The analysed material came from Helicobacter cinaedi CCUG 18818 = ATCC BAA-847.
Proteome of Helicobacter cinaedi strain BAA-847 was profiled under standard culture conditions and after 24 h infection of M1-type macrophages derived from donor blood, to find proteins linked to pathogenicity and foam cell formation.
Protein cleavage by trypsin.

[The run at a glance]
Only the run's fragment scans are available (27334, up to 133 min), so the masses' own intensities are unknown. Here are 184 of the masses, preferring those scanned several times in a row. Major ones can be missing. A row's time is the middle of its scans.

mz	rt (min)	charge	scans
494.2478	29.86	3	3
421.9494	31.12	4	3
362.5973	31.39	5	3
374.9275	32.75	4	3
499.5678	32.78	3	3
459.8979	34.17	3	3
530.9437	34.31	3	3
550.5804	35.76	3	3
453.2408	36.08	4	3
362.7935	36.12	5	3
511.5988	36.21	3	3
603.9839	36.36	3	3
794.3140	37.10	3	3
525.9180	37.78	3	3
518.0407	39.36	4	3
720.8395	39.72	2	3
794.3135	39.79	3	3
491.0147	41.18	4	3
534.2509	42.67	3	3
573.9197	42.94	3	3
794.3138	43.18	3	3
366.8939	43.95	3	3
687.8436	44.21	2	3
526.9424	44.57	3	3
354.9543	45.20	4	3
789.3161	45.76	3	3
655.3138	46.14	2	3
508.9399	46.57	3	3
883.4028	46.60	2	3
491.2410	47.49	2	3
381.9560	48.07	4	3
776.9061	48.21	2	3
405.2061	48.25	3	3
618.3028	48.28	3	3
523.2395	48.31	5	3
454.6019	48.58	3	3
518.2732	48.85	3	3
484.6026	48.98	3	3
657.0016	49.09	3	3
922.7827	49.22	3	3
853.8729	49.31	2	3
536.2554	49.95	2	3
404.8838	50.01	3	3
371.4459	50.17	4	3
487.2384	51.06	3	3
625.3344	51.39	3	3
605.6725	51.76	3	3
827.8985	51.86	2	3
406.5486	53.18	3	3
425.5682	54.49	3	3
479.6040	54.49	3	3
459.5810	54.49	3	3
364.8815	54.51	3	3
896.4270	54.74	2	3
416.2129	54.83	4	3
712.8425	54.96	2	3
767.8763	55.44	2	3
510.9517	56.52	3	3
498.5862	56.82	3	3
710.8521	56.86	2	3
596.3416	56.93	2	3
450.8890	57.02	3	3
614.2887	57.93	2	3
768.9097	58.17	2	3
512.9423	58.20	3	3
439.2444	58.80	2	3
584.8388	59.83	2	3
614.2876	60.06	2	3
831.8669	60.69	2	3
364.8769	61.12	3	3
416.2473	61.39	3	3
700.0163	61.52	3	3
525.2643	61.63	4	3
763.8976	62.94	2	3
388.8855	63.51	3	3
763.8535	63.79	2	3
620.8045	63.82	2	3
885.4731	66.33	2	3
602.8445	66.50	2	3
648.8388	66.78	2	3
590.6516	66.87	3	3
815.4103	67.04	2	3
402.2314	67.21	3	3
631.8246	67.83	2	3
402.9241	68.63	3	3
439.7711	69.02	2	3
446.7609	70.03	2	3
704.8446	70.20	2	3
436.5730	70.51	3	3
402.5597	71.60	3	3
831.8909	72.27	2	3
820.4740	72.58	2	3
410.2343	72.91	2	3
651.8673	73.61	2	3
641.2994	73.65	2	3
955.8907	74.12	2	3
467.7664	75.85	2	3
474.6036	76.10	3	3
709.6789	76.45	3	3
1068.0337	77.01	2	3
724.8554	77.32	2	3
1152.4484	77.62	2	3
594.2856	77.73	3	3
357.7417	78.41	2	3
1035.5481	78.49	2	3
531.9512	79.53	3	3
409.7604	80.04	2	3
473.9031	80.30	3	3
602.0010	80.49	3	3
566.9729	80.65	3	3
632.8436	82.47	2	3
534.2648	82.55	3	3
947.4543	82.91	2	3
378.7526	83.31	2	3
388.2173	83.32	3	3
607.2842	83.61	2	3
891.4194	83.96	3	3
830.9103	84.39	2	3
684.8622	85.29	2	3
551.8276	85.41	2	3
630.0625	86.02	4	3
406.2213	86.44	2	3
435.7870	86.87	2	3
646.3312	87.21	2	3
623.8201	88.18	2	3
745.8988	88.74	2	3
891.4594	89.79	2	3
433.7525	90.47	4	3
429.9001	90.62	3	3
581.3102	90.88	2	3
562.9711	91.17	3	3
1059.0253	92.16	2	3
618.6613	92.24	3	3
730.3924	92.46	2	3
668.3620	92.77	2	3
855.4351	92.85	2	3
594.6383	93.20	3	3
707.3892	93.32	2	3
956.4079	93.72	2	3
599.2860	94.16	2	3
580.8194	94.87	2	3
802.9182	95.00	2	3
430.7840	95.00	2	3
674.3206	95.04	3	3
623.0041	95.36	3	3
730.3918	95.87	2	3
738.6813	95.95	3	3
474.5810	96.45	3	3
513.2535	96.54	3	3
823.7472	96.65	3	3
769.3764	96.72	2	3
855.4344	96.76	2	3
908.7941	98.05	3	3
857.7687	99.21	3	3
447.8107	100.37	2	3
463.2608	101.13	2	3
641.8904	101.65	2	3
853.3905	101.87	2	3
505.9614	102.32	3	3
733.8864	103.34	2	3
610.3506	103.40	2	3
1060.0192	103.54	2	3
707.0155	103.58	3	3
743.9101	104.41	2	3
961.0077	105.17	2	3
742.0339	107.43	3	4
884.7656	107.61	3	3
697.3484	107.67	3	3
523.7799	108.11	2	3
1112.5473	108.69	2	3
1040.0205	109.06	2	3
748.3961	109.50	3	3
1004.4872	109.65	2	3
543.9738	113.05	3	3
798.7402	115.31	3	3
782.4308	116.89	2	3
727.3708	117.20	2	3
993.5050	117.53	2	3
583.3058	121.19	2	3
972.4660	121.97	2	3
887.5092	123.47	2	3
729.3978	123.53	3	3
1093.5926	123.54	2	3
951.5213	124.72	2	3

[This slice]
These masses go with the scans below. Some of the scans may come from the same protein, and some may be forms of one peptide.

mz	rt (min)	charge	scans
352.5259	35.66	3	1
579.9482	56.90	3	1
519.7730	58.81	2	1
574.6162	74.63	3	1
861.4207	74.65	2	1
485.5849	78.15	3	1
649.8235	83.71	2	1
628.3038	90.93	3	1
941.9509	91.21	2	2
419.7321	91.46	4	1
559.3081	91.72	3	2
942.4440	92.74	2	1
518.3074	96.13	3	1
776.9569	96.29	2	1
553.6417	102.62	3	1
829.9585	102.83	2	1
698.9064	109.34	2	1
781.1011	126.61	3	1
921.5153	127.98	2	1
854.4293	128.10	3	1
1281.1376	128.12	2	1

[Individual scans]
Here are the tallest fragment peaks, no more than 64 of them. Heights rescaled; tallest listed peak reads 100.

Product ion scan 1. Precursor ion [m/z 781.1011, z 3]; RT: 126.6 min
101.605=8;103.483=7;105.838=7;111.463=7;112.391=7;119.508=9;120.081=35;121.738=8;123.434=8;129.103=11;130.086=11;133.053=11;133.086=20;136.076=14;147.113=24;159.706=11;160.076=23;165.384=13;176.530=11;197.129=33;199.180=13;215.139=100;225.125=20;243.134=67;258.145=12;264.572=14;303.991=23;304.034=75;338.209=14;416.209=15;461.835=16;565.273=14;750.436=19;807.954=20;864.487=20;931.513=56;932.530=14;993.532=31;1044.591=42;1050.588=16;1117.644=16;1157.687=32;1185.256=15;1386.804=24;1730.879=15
Best match: ELLEELDLTQLLGSLREEIK
How sure: very strong
Ion assignments: a2 = 215.139, b2 = 243.134, y8 = 931.513, y9 = 1044.591, y10 = 1157.687, y17++ = 993.532, y1 = 147.113, y12 = 1386.804, b2-H2O = 225.125, y15++ = 864.487, y14++ = 807.954, y13++ = 750.436, b3-H2O = 338.209, int(LGS) = 258.145, y1-NH3 = 130.086, y1-H2O = 129.103

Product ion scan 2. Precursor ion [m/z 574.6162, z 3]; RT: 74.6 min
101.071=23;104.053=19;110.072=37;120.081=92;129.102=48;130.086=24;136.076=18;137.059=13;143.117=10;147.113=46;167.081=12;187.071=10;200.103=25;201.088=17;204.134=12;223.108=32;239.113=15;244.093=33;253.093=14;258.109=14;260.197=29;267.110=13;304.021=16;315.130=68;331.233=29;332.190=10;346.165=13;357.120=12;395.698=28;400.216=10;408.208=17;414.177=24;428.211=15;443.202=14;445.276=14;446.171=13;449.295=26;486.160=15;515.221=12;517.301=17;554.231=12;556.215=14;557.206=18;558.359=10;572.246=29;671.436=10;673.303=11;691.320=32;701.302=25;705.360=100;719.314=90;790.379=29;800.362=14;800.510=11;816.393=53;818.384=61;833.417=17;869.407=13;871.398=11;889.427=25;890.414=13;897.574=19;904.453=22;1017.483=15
Best match: FEHTGFVAQMGGEAIK
How sure: very strong
Ion assignments: y7 = 705.360, immonium F = 120.081, b6 = 719.314, int(GGEA) = 315.130, b7 = 818.384, y8-NH3 = 816.393, y1-H2O = 129.102, y1 = 147.113, immonium H = 110.072, int(GGE) = 244.093, a6 = 691.320, b5 = 572.246, y2 = 260.197, y3 = 331.233, b6-H2O = 701.302, b8 = 889.427, int(AQ) = 200.103, b3 = 414.177, y1-NH3 = 130.086, immonium Q = 101.071, y9 = 904.453, immonium M = 104.053, y8-H2O++ = 408.208, int(EA) = 201.088, y5 = 517.301, y8 = 833.417, b9 = 1017.483, int(HT) = 239.113, int(GEA) = 258.109, int(HTGF) = 443.202, int(EH) = 267.110, b5-H2O = 554.231, b4 = 515.221, int(GE) = 187.071

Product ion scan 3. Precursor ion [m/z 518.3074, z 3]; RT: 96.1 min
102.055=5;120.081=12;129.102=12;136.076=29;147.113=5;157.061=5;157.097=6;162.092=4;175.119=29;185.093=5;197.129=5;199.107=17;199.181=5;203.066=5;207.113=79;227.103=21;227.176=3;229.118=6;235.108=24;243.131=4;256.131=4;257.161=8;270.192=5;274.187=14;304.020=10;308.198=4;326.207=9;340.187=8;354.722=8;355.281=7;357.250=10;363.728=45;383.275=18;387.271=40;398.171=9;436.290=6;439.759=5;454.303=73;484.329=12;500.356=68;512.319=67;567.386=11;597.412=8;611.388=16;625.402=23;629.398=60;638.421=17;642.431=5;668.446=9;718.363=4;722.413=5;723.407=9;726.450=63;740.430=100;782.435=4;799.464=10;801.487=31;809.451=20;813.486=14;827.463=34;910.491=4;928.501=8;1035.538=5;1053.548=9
Best match: RLIELDSPEIIVR
How sure: very strong
Ion assignments: b6 = 740.430, y4 = 500.356, b4 = 512.319, y6 = 726.450, y5 = 629.398, y6++ = 363.728, y3 = 387.271, b7 = 827.463, y1 = 175.119, b5 = 625.402, int(PE) = 227.103, b7-H2O = 809.451, b3 = 383.275, int(PE-CO) = 199.107, y5-H2O = 611.388, y7 = 813.486, y2 = 274.187, a7 = 799.464, b9 = 1053.548, b6-NH3 = 723.407, a5 = 597.412, y6-H2O++ = 354.722, y8 = 928.501, int(PEI) = 340.187, y2-NH3 = 257.161, a3 = 355.281, int(SP-CO) = 157.097, int(LD) = 229.118, b2 = 270.192, immonium E = 102.055, b6-H2O = 722.413, int(SP) = 185.093, int(LI-CO) = 199.181, b9-H2O = 1035.538, int(DS) = 203.066, y8-H2O = 910.491, int(LI) = 227.176

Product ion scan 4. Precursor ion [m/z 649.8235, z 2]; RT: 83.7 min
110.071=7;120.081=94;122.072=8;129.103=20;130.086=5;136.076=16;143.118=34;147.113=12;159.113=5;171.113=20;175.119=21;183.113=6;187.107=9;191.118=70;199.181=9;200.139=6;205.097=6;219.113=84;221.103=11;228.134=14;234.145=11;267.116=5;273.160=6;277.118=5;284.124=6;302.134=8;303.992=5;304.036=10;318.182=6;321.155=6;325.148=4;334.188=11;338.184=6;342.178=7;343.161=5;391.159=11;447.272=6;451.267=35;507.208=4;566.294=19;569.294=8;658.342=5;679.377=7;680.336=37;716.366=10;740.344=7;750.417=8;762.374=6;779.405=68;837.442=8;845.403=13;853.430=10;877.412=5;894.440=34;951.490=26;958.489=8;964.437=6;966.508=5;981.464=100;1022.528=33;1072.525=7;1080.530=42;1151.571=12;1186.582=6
Best match: FAVSDVNDLYR
How sure: very strong
Ion assignments: y8 = 981.464, immonium F = 120.081, b2 = 219.113, a2 = 191.118, y6 = 779.405, y9 = 1080.530, y5 = 680.336, y3 = 451.267, int(AV-CO) = 143.118, y7 = 894.440, y1 = 175.119, int(AV) = 171.113, y4 = 566.294, immonium Y = 136.076, y10 = 1151.571, int(VS) = 187.107, int(VSD) = 302.134, y8-NH3 = 964.437, y2 = 338.184, y6-NH3 = 762.374, y2-NH3 = 321.155, int(VSD-H2O) = 284.124, b3 = 318.182, int(VS-CO) = 159.113, int(NDL) = 343.161, y7-NH3 = 877.412

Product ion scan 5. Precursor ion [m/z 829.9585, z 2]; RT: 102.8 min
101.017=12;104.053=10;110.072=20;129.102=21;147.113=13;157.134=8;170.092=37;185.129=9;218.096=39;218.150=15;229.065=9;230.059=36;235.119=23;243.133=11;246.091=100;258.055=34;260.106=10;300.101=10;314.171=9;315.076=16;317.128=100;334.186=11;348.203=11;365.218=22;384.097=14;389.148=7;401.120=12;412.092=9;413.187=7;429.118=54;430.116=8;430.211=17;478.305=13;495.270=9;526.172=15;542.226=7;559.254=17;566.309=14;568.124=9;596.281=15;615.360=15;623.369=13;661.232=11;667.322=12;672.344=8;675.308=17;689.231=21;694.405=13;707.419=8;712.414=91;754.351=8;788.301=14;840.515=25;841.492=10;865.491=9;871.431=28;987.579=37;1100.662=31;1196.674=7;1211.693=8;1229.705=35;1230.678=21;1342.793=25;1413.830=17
Best match: NMALELFKPHLFAK
How sure: very strong
Ion assignments: b2 = 246.091, b3 = 317.128, y6 = 712.414, a2 = 218.096, y8 = 987.579, y10 = 1229.705, y9 = 1100.662, y11 = 1342.793, y7 = 840.515, int(PH) = 235.119, y3 = 365.218, y1-H2O = 129.102, immonium H = 110.072, b5 = 559.254, y12 = 1413.830, b4 = 430.211, y2 = 218.150, y5 = 615.360, int(PHLFA) = 566.309, y1 = 147.113, y4 = 478.305, int(PHL) = 348.203, int(LE) = 243.133, immonium M = 104.053, b3-NH3 = 300.101, b2-NH3 = 229.065, int(PHLF) = 495.270, int(ALE) = 314.171, int(AL) = 185.129, y12++ = 707.419, int(AL-CO) = 157.134, y10-H2O = 1211.693, b6 = 672.344, b5-NH3 = 542.226, b4-NH3 = 413.187

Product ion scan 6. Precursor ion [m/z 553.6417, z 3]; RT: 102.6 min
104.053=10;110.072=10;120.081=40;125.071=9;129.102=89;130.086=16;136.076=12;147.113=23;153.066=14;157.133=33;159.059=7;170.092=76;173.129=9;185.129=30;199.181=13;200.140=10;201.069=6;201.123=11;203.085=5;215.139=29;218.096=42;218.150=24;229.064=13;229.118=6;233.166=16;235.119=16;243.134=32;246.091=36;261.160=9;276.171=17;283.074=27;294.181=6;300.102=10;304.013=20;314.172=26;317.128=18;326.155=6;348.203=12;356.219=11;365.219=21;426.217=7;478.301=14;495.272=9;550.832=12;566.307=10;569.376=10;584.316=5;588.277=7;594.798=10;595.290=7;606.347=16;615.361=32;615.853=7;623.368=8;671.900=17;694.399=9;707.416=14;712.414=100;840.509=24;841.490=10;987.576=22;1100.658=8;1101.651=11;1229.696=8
The same neutral mass as scan 5, at another charge and at about the same time. Shared peaks include that scan's y4, y5, y6, y7, y8, y9, y10 and y12++.
Best match: NMALELFKPHLFAK
How sure: very strong
Ion assignments: y6 = 712.414, y1-H2O = 129.102, a2 = 218.096, immonium F = 120.081, b2 = 246.091, int(AL-CO) = 157.133, int(LE) = 243.134, y5 = 615.361, int(AL) = 185.129, int(LE-CO) = 215.139, int(ALE) = 314.172, y7 = 840.509, y2 = 218.150, y1 = 147.113, y8 = 987.576, y3 = 365.219, b3 = 317.128, y11++ = 671.900, int(FK) = 276.171, int(LF-CO) = 233.166, int(PH) = 235.119, y1-NH3 = 130.086, y10-H2O++ = 606.347, y12++ = 707.416, y4 = 478.301, b2-NH3 = 229.064, int(PHL) = 348.203, y9++ = 550.832, y2-NH3 = 201.123, int(LEL) = 356.219, int(PHLFA) = 566.307, immonium M = 104.053, y2-H2O = 200.140, b3-NH3 = 300.102, immonium H = 110.072, int(PHLF) = 495.272, int(LF) = 261.160, y10 = 1229.696, y9 = 1100.658, int(MA) = 203.085

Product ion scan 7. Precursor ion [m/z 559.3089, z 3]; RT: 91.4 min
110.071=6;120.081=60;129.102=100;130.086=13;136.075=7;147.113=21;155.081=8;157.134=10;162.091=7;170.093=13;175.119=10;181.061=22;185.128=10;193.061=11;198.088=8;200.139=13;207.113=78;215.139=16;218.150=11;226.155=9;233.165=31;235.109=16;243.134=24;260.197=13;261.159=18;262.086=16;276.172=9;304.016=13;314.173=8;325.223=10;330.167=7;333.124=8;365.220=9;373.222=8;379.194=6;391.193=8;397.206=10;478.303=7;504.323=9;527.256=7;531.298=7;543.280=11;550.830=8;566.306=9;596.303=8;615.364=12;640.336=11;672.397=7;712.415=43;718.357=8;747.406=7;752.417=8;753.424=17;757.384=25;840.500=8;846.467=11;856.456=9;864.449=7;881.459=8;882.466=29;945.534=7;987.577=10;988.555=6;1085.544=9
Best match: NM[Oxidation]ALELFKPHLFAK picked at isotope +1
How sure: very strong
Ion assignments: y1-H2O = 129.102, immonium F = 120.081, y6 = 712.415, y1 = 147.113, b2 = 262.086, y1-NH3 = 130.086, y2-H2O = 200.139, y5 = 615.364, y2 = 218.150, y8 = 987.577, y3 = 365.220, int(PHLFA) = 566.306, y9++ = 550.830, b2-CH4SO = 198.088, int(FKP) = 373.222, int(ALE) = 314.173, b3 = 333.124, y4 = 478.303, immonium H = 110.071

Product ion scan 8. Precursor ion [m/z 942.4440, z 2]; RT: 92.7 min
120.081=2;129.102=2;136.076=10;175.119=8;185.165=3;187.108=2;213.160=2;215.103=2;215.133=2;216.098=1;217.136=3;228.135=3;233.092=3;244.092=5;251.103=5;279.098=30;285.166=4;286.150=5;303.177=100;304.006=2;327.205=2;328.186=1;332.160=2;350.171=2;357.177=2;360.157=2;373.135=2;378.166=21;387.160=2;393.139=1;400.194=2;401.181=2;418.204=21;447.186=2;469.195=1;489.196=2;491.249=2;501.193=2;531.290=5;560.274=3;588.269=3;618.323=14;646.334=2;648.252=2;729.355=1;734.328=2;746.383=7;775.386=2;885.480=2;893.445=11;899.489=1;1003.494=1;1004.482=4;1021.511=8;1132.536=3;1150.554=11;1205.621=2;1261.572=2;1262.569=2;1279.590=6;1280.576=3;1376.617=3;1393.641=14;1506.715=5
Best match: YDVLNEEQFQSIN[Deamidated]QR
How sure: very strong
Ion assignments: y2 = 303.177, b2 = 279.098, y3 = 418.204, b3 = 378.166, y11 = 1393.641, y5 = 618.323, y9 = 1150.554, y7 = 893.445, immonium Y = 136.076, y8 = 1021.511, y1 = 175.119, y6 = 746.383, y10 = 1279.590, a2 = 251.103, y4 = 531.290, y12 = 1506.715, y2-NH3 = 286.150, int(NE) = 244.092, y2-H2O = 285.166, y8-NH3 = 1004.482, b5-NH3 = 588.269, y11-NH3 = 1376.617, int(LN) = 228.135, y9-H2O = 1132.536, int(VL-CO) = 185.165, int(LNE) = 357.177, a3 = 350.171, y3-NH3 = 401.181, int(NEE) = 373.135, b4 = 491.249, b6 = 734.328, int(DV) = 215.103, int(DV-CO) = 187.108, int(NEEQ) = 501.193, int(VLN) = 327.205, y10-NH3 = 1262.569, immonium F = 120.081, y10-H2O = 1261.572, b3-H2O = 360.157, int(VL) = 213.160, y3-H2O = 400.194, y8-H2O = 1003.494, int(DVL) = 328.186, int(QS) = 216.098, y6-NH3 = 729.355

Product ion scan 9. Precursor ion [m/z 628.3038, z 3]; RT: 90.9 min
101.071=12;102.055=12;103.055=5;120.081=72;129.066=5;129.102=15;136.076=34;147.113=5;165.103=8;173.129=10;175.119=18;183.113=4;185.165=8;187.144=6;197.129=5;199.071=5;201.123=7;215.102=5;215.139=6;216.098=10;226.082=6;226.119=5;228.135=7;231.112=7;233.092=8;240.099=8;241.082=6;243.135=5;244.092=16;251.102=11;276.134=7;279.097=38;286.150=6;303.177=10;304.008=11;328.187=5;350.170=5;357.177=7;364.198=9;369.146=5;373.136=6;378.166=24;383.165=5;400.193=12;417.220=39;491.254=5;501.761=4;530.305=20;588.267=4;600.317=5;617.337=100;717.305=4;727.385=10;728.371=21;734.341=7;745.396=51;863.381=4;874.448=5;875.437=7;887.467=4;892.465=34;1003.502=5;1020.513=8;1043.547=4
Compared with scan 8, this peptide measures about 0.98 Da lighter. The peaks in common include scan 8's b2, b3, b4, b6, y1 and y2. Moved by the same mass: scan 8's y3 to 417.220, y4 to 530.305, y5 to 617.337, y6 to 745.396, y7 to 892.465.
Best match: YDVLNEEQFQSINQR
How sure: very strong
Ion assignments: y5 = 617.337, immonium F = 120.081, y6 = 745.396, y3 = 417.220, b2 = 279.097, y7 = 892.465, immonium Y = 136.076, b3 = 378.166, y6-NH3 = 728.371, y4 = 530.305, y1 = 175.119, int(NE) = 244.092, immonium E = 102.055, y3-NH3 = 400.193, immonium Q = 101.071, a2 = 251.102, int(QS) = 216.098, y2 = 303.177, y6-H2O = 727.385, int(SI-CO) = 173.129, y6-H2O++ = 364.198, int(LNE) = 357.177, b6 = 734.341, int(LN) = 228.135, y7-NH3 = 875.437, int(QF) = 276.134, int(SI) = 201.123, int(NE-H2O) = 226.082, int(NEE) = 373.136, y2-NH3 = 286.150, y8-NH3 = 1003.502, b4 = 491.254, y5-NH3 = 600.317, a3 = 350.170, int(DV) = 215.102, y7-H2O = 874.448, int(DVL) = 328.187, b7 = 863.381, y8-H2O++ = 501.761, b6-NH3 = 717.305, b5-NH3 = 588.267, int(SI-H2O) = 183.113

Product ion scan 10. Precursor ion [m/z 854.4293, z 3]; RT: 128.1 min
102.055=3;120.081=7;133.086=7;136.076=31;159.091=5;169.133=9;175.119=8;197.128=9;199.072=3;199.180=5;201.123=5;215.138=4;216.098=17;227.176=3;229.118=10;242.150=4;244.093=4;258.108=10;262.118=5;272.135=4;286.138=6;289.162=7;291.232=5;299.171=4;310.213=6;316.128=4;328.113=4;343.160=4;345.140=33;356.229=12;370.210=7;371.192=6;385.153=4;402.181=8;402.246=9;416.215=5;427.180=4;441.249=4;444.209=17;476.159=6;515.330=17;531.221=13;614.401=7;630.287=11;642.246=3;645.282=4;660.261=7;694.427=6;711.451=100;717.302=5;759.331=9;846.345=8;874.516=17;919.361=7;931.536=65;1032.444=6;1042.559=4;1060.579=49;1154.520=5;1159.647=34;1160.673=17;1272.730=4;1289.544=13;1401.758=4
Best match: TNEVWEC[Carbamidomethyl]LQEIVEGYPVLLNR
How sure: very strong
Ion assignments: y6 = 711.451, y8 = 931.536, y9 = 1060.579, y10 = 1159.647, b3 = 345.140, immonium Y = 136.076, b4 = 444.209, y7 = 874.516, b2 = 216.098, y4 = 515.330, b10 = 1289.544, int(EC[Carbamidomethyl]LQ) = 531.221, y6++ = 356.229, b5 = 630.287, int(EV) = 229.118, int(QE) = 258.108, b6 = 759.331, int(PV) = 197.128, y3 = 402.246, int(PV-CO) = 169.133, int(C[Carbamidomethyl]LQ) = 402.181, y1 = 175.119, b7 = 919.361, y2 = 289.162, y5 = 614.401, int(PVL) = 310.213, y6-NH3 = 694.427, int(LQE) = 371.192, int(WEC[Carbamidomethyl]) = 476.159, int(VEG) = 286.138, b8 = 1032.444, immonium W = 159.091, a4 = 416.215, int(LL-CO) = 199.180, int(EV-CO) = 201.123, y11 = 1272.730, b4-NH3 = 427.180, int(LQ) = 242.150, b3-NH3 = 328.113, int(NE) = 244.093, y9-H2O = 1042.559, int(WE) = 316.128, y2-NH3 = 272.135, int(NEV) = 343.160, int(LL) = 227.176, immonium E = 102.055, b2-NH3 = 199.072

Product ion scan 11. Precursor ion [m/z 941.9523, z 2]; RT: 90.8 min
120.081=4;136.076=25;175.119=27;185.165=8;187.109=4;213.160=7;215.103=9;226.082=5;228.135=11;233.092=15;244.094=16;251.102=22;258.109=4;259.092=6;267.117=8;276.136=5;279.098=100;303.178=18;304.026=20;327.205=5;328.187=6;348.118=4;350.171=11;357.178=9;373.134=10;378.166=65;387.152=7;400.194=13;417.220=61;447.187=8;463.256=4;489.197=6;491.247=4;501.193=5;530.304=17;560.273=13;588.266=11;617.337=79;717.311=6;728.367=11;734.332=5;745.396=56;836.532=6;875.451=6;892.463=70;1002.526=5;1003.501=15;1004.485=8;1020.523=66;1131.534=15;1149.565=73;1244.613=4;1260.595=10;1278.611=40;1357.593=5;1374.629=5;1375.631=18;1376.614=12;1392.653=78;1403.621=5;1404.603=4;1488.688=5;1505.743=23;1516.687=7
The same neutral mass as scan 9, in a different charge state and at about the same time. Shared peaks include that scan's b6, y1, y2, y3, y4, y5, y6 and y7.
Best match: YDVLNEEQFQSINQR
How sure: very strong
Ion assignments: b2 = 279.098, y5 = 617.337, y11 = 1392.653, y9 = 1149.565, y7 = 892.463, y8 = 1020.523, b3 = 378.166, y3 = 417.220, y6 = 745.396, y10 = 1278.611, y1 = 175.119, immonium Y = 136.076, y12 = 1505.743, a2 = 251.102, y11-NH3 = 1375.631, y2 = 303.178, y4 = 530.304, int(NE) = 244.094, y8-NH3 = 1003.501, y3-NH3 = 400.194, a3 = 350.171, y6-NH3 = 728.367, b5-NH3 = 588.266, int(LN) = 228.135, int(NEE) = 373.134, y10-H2O = 1260.595, int(LNE) = 357.178, int(DV) = 215.103, int(VL-CO) = 185.165, int(VL) = 213.160, int(EEQ) = 387.152, b6-NH3 = 717.311, int(DVL) = 328.187, int(EE) = 259.092, int(NE-H2O) = 226.082, int(NEEQ) = 501.193, b6 = 734.332, int(VLN) = 327.205, int(QF) = 276.136, y11-H2O = 1374.629, a4 = 463.256, int(EQ) = 258.109, int(DV-CO) = 187.109, immonium F = 120.081, b4 = 491.247

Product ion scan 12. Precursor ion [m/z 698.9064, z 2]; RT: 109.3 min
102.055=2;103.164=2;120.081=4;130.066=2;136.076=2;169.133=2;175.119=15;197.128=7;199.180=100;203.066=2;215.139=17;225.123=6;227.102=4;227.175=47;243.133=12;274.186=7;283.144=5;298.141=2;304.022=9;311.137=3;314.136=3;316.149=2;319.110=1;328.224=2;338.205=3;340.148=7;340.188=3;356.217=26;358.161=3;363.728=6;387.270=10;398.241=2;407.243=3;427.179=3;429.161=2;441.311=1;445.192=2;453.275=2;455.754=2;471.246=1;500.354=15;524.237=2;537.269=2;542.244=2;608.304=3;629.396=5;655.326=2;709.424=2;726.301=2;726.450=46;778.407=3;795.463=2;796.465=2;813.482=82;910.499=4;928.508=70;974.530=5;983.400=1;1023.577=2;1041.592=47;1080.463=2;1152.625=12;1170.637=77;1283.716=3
Relative to scan 3, the neutral mass is about 156.10 Da lighter. Shared peaks include that scan's y2, y3, y4, y5, y6, y6++, y7 and y8. Shifted by that mass: scan 3's b3 to 227.175 (b2 here), b4 to 356.217 (b3 here).
Best match: LIELDSPEIIVR
How sure: very strong
Ion assignments: a2 = 199.180, y7 = 813.482, y10 = 1170.637, y8 = 928.508, y9 = 1041.592, b2 = 227.175, y6 = 726.450, b3 = 356.217, int(IE-CO) = 215.139, y1 = 175.119, y4 = 500.354, int(IE) = 243.133, y10-H2O = 1152.625, y3 = 387.270, y2 = 274.186, int(ELD-H2O) = 340.148, int(IE-H2O) = 225.123, y6++ = 363.728, y5 = 629.396, y8-H2O = 910.499, int(PE) = 227.102, int(SPE) = 314.136, int(PEI) = 340.188, b3-H2O = 338.205, int(ELD) = 358.161, y7++ = 407.243, y11 = 1283.716, y9-H2O = 1023.577, a3 = 328.224, int(DSPE) = 429.161, y7-H2O++ = 398.241, int(DS) = 203.066, y8-H2O++ = 455.754, int(ELDS) = 445.192, immonium E = 102.055, int(LDS-H2O) = 298.141, int(LDS) = 316.149, y6-NH3 = 709.424, int(IELD) = 471.246
Another precursor seems to contribute: FYNPVGLAAGFDK [z=2] - b2 = 311.137, y5 = 537.269, y6 = 608.304, y8 = 778.407, y10 = 974.530

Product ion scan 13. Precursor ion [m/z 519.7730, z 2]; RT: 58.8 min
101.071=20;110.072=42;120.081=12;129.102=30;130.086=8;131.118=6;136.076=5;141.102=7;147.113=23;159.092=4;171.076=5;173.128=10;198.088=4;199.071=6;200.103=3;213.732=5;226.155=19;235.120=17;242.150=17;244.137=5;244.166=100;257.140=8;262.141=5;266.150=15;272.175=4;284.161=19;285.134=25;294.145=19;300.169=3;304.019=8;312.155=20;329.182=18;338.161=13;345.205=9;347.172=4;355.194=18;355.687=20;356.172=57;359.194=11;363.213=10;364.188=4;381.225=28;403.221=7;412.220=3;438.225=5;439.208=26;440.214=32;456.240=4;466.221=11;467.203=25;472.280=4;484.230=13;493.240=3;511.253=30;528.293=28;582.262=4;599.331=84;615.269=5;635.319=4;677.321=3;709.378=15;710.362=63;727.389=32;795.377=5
Best match: [Gln->pyro-Glu]-QSIQAFHPK
How sure: very strong
Ion assignments: y2 = 244.166, y5 = 599.331, y6-NH3 = 710.362, int(AFH) = 356.172, immonium H = 110.072, y6 = 727.389, b4 = 440.214, y1-H2O = 129.102, b5 = 511.253, y3 = 381.225, y4 = 528.293, int(FH) = 285.134, y1 = 147.113, immonium Q = 101.071, b3 = 312.155, y6-NH3++ = 355.687, b3-H2O = 294.145, y2-H2O = 226.155, a3 = 284.161, int(SIQ) = 329.182, int(HP) = 235.120, int(IQ) = 242.150, int(QAFH) = 484.230, immonium F = 120.081, y3-H2O = 363.213, y1-NH3 = 130.086, int(FH-CO) = 257.140, b2 = 199.071, b7 = 795.377, a2 = 171.076, int(QAF) = 347.172, y5++ = 300.169, int(QA) = 200.103, b5-H2O = 493.240, a4 = 412.220

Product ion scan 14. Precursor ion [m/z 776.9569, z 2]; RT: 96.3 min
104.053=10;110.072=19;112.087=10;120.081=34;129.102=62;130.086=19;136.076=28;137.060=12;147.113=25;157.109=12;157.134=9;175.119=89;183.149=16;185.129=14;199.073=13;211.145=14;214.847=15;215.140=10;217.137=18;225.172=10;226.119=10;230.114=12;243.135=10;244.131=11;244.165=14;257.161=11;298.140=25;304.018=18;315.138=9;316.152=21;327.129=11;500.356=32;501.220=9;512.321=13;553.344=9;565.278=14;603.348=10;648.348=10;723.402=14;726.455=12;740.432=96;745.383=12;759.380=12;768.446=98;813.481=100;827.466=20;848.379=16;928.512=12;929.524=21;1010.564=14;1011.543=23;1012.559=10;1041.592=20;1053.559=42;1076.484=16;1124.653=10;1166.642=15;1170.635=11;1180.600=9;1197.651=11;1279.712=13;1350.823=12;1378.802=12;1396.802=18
The same neutral mass as scan 3, in a different charge state and at about the same time. Shared peaks include that scan's b6, b7, b9, y1, y4, y6, y7 and y8.
Best match: RLIELDSPEIIVR
How sure: very strong
Ion assignments: y7 = 813.481, prec-NH3++ = 768.446, b6 = 740.432, y1 = 175.119, b9 = 1053.559, y4 = 500.356, int(LDS-H2O) = 298.140, int(LDS) = 316.152, b7 = 827.466, y9 = 1041.592, y12 = 1396.802, b10 = 1166.642, b6-NH3 = 723.402, b11 = 1279.712, b4 = 512.321, y8 = 928.512, b12 = 1378.802, y1-H2O = 157.109, y6 = 726.455, y2-NH3 = 257.161, y10 = 1170.635, int(IE-CO) = 215.140, int(IE) = 243.135, immonium R-NH3 = 112.087

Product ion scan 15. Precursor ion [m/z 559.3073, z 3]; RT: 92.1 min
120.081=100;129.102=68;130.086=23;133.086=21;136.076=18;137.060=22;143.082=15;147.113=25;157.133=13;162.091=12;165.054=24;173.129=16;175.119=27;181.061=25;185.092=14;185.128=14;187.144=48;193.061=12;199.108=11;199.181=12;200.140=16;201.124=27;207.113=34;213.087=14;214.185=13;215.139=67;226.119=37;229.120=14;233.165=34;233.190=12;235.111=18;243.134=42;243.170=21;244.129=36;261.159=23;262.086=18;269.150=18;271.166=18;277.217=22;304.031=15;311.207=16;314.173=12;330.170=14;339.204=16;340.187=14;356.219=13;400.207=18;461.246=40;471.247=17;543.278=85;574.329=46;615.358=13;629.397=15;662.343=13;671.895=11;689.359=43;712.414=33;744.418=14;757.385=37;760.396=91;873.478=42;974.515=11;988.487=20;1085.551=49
Best match: NM[Oxidation]ALELFKPHLFAK picked at isotope +1
How sure: moderate
Ion assignments: immonium F = 120.081, y1-H2O = 129.102, y6 = 712.414, y2-NH3 = 201.124, y1 = 147.113, y1-NH3 = 130.086, b2 = 262.086, y2-H2O = 200.140, y5 = 615.358, y11++ = 671.895

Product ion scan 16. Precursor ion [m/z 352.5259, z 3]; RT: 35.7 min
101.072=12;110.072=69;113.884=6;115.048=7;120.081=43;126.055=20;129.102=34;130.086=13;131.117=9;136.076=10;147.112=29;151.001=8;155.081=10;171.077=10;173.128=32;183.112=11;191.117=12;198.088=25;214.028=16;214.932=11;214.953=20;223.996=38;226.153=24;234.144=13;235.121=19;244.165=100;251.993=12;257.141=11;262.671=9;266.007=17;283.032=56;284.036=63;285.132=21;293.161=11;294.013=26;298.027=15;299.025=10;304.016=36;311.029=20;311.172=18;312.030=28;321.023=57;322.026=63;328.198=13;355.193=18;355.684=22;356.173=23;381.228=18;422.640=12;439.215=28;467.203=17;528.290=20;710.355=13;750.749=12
Compared with scan 13, the neutral mass is about 17.02 Da heavier. Recurring here: scan 13's y1, y2, y3 and y4.
Best match: QSIQAFHPK
How sure: very strong
Ion assignments: y2 = 244.165, immonium H = 110.072, immonium F = 120.081, y1-H2O = 129.102, y1 = 147.112, b2-H2O = 198.088, y2-H2O = 226.153, int(AFH) = 356.173, y6-NH3++ = 355.684, y4 = 528.290, y3 = 381.228, b3-H2O = 311.172, y6-NH3 = 710.355, y1-NH3 = 130.086, y3++ = 191.117, a1 = 101.072

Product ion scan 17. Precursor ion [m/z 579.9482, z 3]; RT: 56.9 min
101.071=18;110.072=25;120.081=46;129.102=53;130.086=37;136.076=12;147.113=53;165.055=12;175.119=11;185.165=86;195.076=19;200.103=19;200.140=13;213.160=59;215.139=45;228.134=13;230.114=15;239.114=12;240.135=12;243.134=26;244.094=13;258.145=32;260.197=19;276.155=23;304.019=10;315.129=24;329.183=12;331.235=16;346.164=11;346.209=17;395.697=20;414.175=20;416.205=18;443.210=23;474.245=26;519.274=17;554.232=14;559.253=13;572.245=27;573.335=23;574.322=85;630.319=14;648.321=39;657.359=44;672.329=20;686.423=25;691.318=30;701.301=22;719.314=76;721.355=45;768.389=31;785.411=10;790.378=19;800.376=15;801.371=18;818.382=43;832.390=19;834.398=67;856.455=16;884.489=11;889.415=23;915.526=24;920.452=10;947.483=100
Compared with scan 2, this peptide measures about 16.00 Da heavier. Recurring here: that scan's b3, b5, b6, b7, b8, y1, y2 and y3. Moved by the same mass: scan 2's y7 to 721.355, y9 to 920.452.
Best match: FEHTGFVAQM[Oxidation]GGEAIK
How sure: very strong
Ion assignments: y6 = 574.322, b6 = 719.314, y1-H2O = 129.102, y1 = 147.113, immonium F = 120.081, y7 = 721.355, y7-CH4SO = 657.359, b7 = 818.382, y1-NH3 = 130.086, a6 = 691.318, b5 = 572.245, immonium H = 110.072, int(GGEA) = 315.129, b8 = 889.415, b6-H2O = 701.301, b3 = 414.175, y8-NH3 = 832.390, y2 = 260.197, immonium Q = 101.071, y8-H2O++ = 416.205, y3 = 331.235, y9-CH4SO = 856.455, b7-H2O = 800.376, b5-H2O = 554.232, int(GGE) = 244.094, y9 = 920.452, y8-CH4SO = 785.411
Another precursor seems to contribute: LVLWEKDEK [z=2] - b2 = 213.160, y2 = 276.155, y4 = 519.274, y5 = 648.321, y6 = 834.398, b7 = 884.489, y7 = 947.483

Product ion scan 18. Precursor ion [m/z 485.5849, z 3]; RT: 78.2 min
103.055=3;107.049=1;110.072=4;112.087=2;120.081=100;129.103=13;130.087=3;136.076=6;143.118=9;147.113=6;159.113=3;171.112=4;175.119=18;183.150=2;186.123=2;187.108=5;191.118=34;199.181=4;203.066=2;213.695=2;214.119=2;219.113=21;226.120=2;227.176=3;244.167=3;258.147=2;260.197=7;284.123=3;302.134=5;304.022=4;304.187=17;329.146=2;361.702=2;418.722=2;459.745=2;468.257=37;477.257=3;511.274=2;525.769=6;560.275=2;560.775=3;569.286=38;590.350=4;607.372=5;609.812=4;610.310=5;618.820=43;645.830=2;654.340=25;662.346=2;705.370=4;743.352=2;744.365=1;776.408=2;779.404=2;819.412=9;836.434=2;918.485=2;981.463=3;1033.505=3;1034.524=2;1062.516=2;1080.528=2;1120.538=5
Against scan 4, this peptide measures about 156.10 Da heavier. Recurring here: that scan's b2 and y1. Shifted by that mass: that scan's y3 to 607.372 (y4 here), y5 to 836.434 (y6 here).
Best match: FAVSDVNDLYRR
How sure: very strong
Ion assignments: immonium F = 120.081, y10++ = 618.820, y9++ = 569.286, y7++ = 468.257, a2 = 191.118, y11++ = 654.340, b2 = 219.113, y1 = 175.119, y4++ = 304.187, y6-NH3 = 819.412, int(AV-CO) = 143.118, y8++ = 525.769, immonium Y = 136.076, int(VSD) = 302.134, y10-NH3++ = 610.310, int(VS) = 187.108, y4 = 607.372, y9-NH3 = 1120.538, y5-NH3 = 705.370, y10-H2O++ = 609.812, int(AV) = 171.112, y3-NH3 = 477.257, int(VS-CO) = 159.113, y8-NH3 = 1033.505, int(VSD-H2O) = 284.123, y9-NH3++ = 560.775, y6++ = 418.722, int(DVN) = 329.146, y7-NH3 = 918.485, y7-NH3++ = 459.745, y5++ = 361.702, int(AVS) = 258.147, int(VN) = 214.119, y6 = 836.434, y11-NH3++ = 645.830, immonium R-NH3 = 112.087, int(SD) = 203.066, int(VN-CO) = 186.123

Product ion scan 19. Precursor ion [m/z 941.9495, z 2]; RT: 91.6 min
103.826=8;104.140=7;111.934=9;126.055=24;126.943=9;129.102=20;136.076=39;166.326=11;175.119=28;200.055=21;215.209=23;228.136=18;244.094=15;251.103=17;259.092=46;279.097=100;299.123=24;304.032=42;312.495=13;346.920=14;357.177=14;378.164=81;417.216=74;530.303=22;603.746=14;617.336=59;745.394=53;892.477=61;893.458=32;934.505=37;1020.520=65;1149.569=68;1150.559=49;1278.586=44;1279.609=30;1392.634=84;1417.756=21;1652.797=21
Same neutral mass as scan 9, at another charge. Recurring here: scan 9's b2, b3, y1, y3, y4, y5, y6 and y7.
Best match: YDVLNEEQFQSINQR
How sure: very strong
Ion assignments: b2 = 279.097, y11 = 1392.634, b3 = 378.164, y3 = 417.216, y9 = 1149.569, y8 = 1020.520, y7 = 892.477, y5 = 617.336, y6 = 745.394, int(EE) = 259.092, y10 = 1278.586, immonium Y = 136.076, y1 = 175.119, y4 = 530.303, int(LN) = 228.136, a2 = 251.103, int(NE) = 244.094, int(LNE) = 357.177

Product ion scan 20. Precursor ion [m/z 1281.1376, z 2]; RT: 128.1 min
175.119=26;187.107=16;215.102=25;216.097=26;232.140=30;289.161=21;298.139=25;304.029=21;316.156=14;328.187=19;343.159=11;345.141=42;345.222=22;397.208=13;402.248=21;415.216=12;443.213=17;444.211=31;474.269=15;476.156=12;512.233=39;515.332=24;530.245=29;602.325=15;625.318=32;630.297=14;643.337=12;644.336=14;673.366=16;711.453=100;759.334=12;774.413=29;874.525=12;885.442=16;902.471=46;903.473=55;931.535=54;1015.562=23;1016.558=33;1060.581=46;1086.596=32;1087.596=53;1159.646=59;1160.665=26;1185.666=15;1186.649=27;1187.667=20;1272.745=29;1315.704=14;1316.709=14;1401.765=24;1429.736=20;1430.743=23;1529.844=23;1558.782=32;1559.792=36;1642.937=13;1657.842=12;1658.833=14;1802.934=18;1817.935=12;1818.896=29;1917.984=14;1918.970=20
The same neutral mass as scan 10, in a different charge state and at about the same time. Shared peaks include scan 10's y3, y4, y6, y7, y8, y9, y10 and y11.
Best match: TNEVWEC[Carbamidomethyl]LQEIVEGYPVLLNR
How sure: very strong
Ion assignments: y6 = 711.453, y10 = 1159.646, y8 = 931.535, y9 = 1060.581, b3 = 345.141, b4 = 444.211, y11 = 1272.745, b2 = 216.097, y1 = 175.119, y12 = 1401.765, y4 = 515.332, y13 = 1529.844, y2 = 289.161, y3 = 402.248, y15 = 1802.934, b5 = 630.297, y14 = 1642.937, y7 = 874.525, b6 = 759.334, int(NEV) = 343.159
Another precursor seems to contribute: DVIDSIVC[Carbamidomethyl]VENEVAIQTAQELGR [z=2] - b2 = 215.102, y2 = 232.140, b3 = 328.187, y3 = 345.222, b4 = 443.213, y4 = 474.269, b5 = 530.245, y5 = 602.325, y6 = 673.366, y7 = 774.413, y8 = 902.471, y9 = 1015.562, y10 = 1086.596, y11 = 1185.666

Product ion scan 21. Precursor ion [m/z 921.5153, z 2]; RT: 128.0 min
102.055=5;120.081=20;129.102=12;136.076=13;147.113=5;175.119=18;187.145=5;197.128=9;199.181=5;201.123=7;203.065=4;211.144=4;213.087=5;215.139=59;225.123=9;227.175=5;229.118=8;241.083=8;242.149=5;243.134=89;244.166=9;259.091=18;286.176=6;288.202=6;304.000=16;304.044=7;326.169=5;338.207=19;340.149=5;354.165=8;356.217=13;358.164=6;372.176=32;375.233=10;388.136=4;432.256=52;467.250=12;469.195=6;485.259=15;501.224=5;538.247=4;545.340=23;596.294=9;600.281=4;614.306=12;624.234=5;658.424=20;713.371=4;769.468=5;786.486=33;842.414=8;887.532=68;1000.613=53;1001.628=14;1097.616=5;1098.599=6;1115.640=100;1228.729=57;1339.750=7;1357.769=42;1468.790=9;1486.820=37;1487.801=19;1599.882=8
Compared with scan 1, this peptide measures about 499.27 Da lighter. The peaks in common include scan 1's b2. Shifted by that mass: that scan's y8 to 432.256 (y4 here), y10 to 658.424 (y6 here), y12 to 887.532 (y8 here).
Best match: ELLEELDLTQLLGSLR
How sure: very strong
Ion assignments: y10 = 1115.640, b2 = 243.134, y8 = 887.532, a2 = 215.139, y11 = 1228.729, y9 = 1000.613, y4 = 432.256, y12 = 1357.769, y13 = 1486.820, y7 = 786.486, int(LEE) = 372.176, y5 = 545.340, y6 = 658.424, b3-H2O = 338.207, y1 = 175.119, int(EE) = 259.091, b4 = 485.259, b3 = 356.217, b4-H2O = 467.250, b5 = 614.306, y3 = 375.233, b5-H2O = 596.294, b2-H2O = 225.123, y13-H2O = 1468.790, b7 = 842.414, int(LEE-H2O) = 354.165, int(LD) = 229.118, y14 = 1599.882, int(EE-H2O) = 241.083, int(SL) = 201.123, y12-H2O = 1339.750, y2 = 288.202, int(ELD) = 358.164, a1 = 102.055, int(LL-CO) = 199.181, int(ELD-H2O) = 340.149, int(LL) = 227.175, int(QL) = 242.149

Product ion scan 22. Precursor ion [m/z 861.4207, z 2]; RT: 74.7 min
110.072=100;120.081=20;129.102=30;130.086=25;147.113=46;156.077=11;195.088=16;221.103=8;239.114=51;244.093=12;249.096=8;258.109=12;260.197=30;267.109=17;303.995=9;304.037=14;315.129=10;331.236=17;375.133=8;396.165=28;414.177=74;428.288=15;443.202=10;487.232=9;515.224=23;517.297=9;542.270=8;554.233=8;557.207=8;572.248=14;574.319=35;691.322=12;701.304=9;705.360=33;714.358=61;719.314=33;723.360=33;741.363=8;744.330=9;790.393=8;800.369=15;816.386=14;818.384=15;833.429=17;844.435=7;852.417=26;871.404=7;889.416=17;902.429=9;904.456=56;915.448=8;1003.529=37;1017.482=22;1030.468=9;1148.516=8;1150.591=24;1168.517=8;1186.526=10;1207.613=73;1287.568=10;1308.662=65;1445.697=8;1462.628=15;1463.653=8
Same neutral mass as scan 2, in a different charge state and at about the same time. The peaks in common include that scan's b8, b9, y1, y2, y3, y5, y7 and y9.
Best match: FEHTGFVAQMGGEAIK
How sure: very strong
Ion assignments: immonium H = 110.072, b3 = 414.177, y12 = 1207.613, y13 = 1308.662, y14-H2O++ = 714.358, y9 = 904.456, int(HT) = 239.114, y1 = 147.113, y10 = 1003.529, y6 = 574.319, y14++ = 723.360, y7 = 705.360, b6 = 719.314, y2 = 260.197, y1-H2O = 129.102, b3-H2O = 396.165, prec-H2O++ = 852.417, y1-NH3 = 130.086, y11 = 1150.591, b4 = 515.224, b9 = 1017.482, immonium F = 120.081, y3 = 331.236, b8 = 889.416, int(EH) = 267.109, b14 = 1462.628, b7 = 818.384, b7-H2O = 800.369, b5 = 572.248, y8-NH3 = 816.386, int(GGE) = 244.093, a6 = 691.322, int(GEA) = 258.109, int(HTGF) = 443.202, int(GGEA) = 315.129, y5 = 517.297, a4 = 487.232, b6-H2O = 701.304, b5-H2O = 554.233, int(EH-H2O) = 249.096, int(MGGE) = 375.133, int(HT-H2O) = 221.103, a7 = 790.393, b10 = 1148.516, b8-H2O = 871.404

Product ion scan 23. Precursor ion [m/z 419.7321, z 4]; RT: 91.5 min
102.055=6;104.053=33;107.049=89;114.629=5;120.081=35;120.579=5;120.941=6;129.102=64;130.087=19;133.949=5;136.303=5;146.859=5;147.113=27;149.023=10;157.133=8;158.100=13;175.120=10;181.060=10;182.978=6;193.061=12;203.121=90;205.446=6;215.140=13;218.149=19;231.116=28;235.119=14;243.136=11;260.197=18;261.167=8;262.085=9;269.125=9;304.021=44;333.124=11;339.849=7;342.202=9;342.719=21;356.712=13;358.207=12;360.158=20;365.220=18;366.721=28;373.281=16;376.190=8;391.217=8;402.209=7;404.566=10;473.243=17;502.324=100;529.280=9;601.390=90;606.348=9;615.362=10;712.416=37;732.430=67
Best match: NM[Oxidation]ALELFKPHLFAK picked at isotope +1
How sure: very strong
Ion assignments: y1-H2O = 129.102, y6 = 712.416, immonium F = 120.081, immonium M = 104.053, y1 = 147.113, y1-NH3 = 130.087, y2 = 218.149, y3 = 365.220, b8-H2O++ = 473.243, y6++ = 356.712, b3 = 333.124, y5 = 615.362, y10-H2O++ = 606.348, b3-CH4SO = 269.125, b2 = 262.085, immonium E = 102.055

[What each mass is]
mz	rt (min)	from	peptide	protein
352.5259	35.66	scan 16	QSIQAFHPK	rpoB
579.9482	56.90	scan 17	FEHTGFVAQM[Oxidation]GGEAIK	rpoB
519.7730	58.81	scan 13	[Gln->pyro-Glu]-QSIQAFHPK	rpoB
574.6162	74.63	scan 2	FEHTGFVAQMGGEAIK	rpoB
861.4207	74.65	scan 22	FEHTGFVAQMGGEAIK	rpoB
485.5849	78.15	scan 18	FAVSDVNDLYRR	rpoB
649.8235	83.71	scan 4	FAVSDVNDLYR	rpoB
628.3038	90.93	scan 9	YDVLNEEQFQSINQR	rpoB
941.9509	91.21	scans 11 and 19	YDVLNEEQFQSINQR	rpoB
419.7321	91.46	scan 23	NM[Oxidation]ALELFKPHLFAK picked at isotope +1	rpoB
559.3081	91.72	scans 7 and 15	NM[Oxidation]ALELFKPHLFAK picked at isotope +1	rpoB
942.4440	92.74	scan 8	YDVLNEEQFQSIN[Deamidated]QR	rpoB
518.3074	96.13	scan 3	RLIELDSPEIIVR	rpoB
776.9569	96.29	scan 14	RLIELDSPEIIVR	rpoB
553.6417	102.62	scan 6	NMALELFKPHLFAK	rpoB
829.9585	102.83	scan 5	NMALELFKPHLFAK	rpoB
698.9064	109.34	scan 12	LIELDSPEIIVR	rpoB
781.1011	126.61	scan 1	ELLEELDLTQLLGSLREEIK	rpoB
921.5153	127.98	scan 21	ELLEELDLTQLLGSLR	rpoB
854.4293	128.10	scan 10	TNEVWEC[Carbamidomethyl]LQEIVEGYPVLLNR	rpoB
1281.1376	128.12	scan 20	TNEVWEC[Carbamidomethyl]LQEIVEGYPVLLNR	rpoB

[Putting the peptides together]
- Scans 1, 2, 3, 4, 5, 6, 7, 8, 9, 10, 11, 12, 13, 14, 16, 17, 18, 19, 20, 21, 22 and 23: 11 peptides of Multifunctional fusion protein (rpoB, A0ABN0B7Z4). These scans cover residues 1545-1595, 1649-1660, 1670-1682, 1760-1773, 1794-1814 and 1821-1829 of its 2891 residues. Scan 15 may belong here too.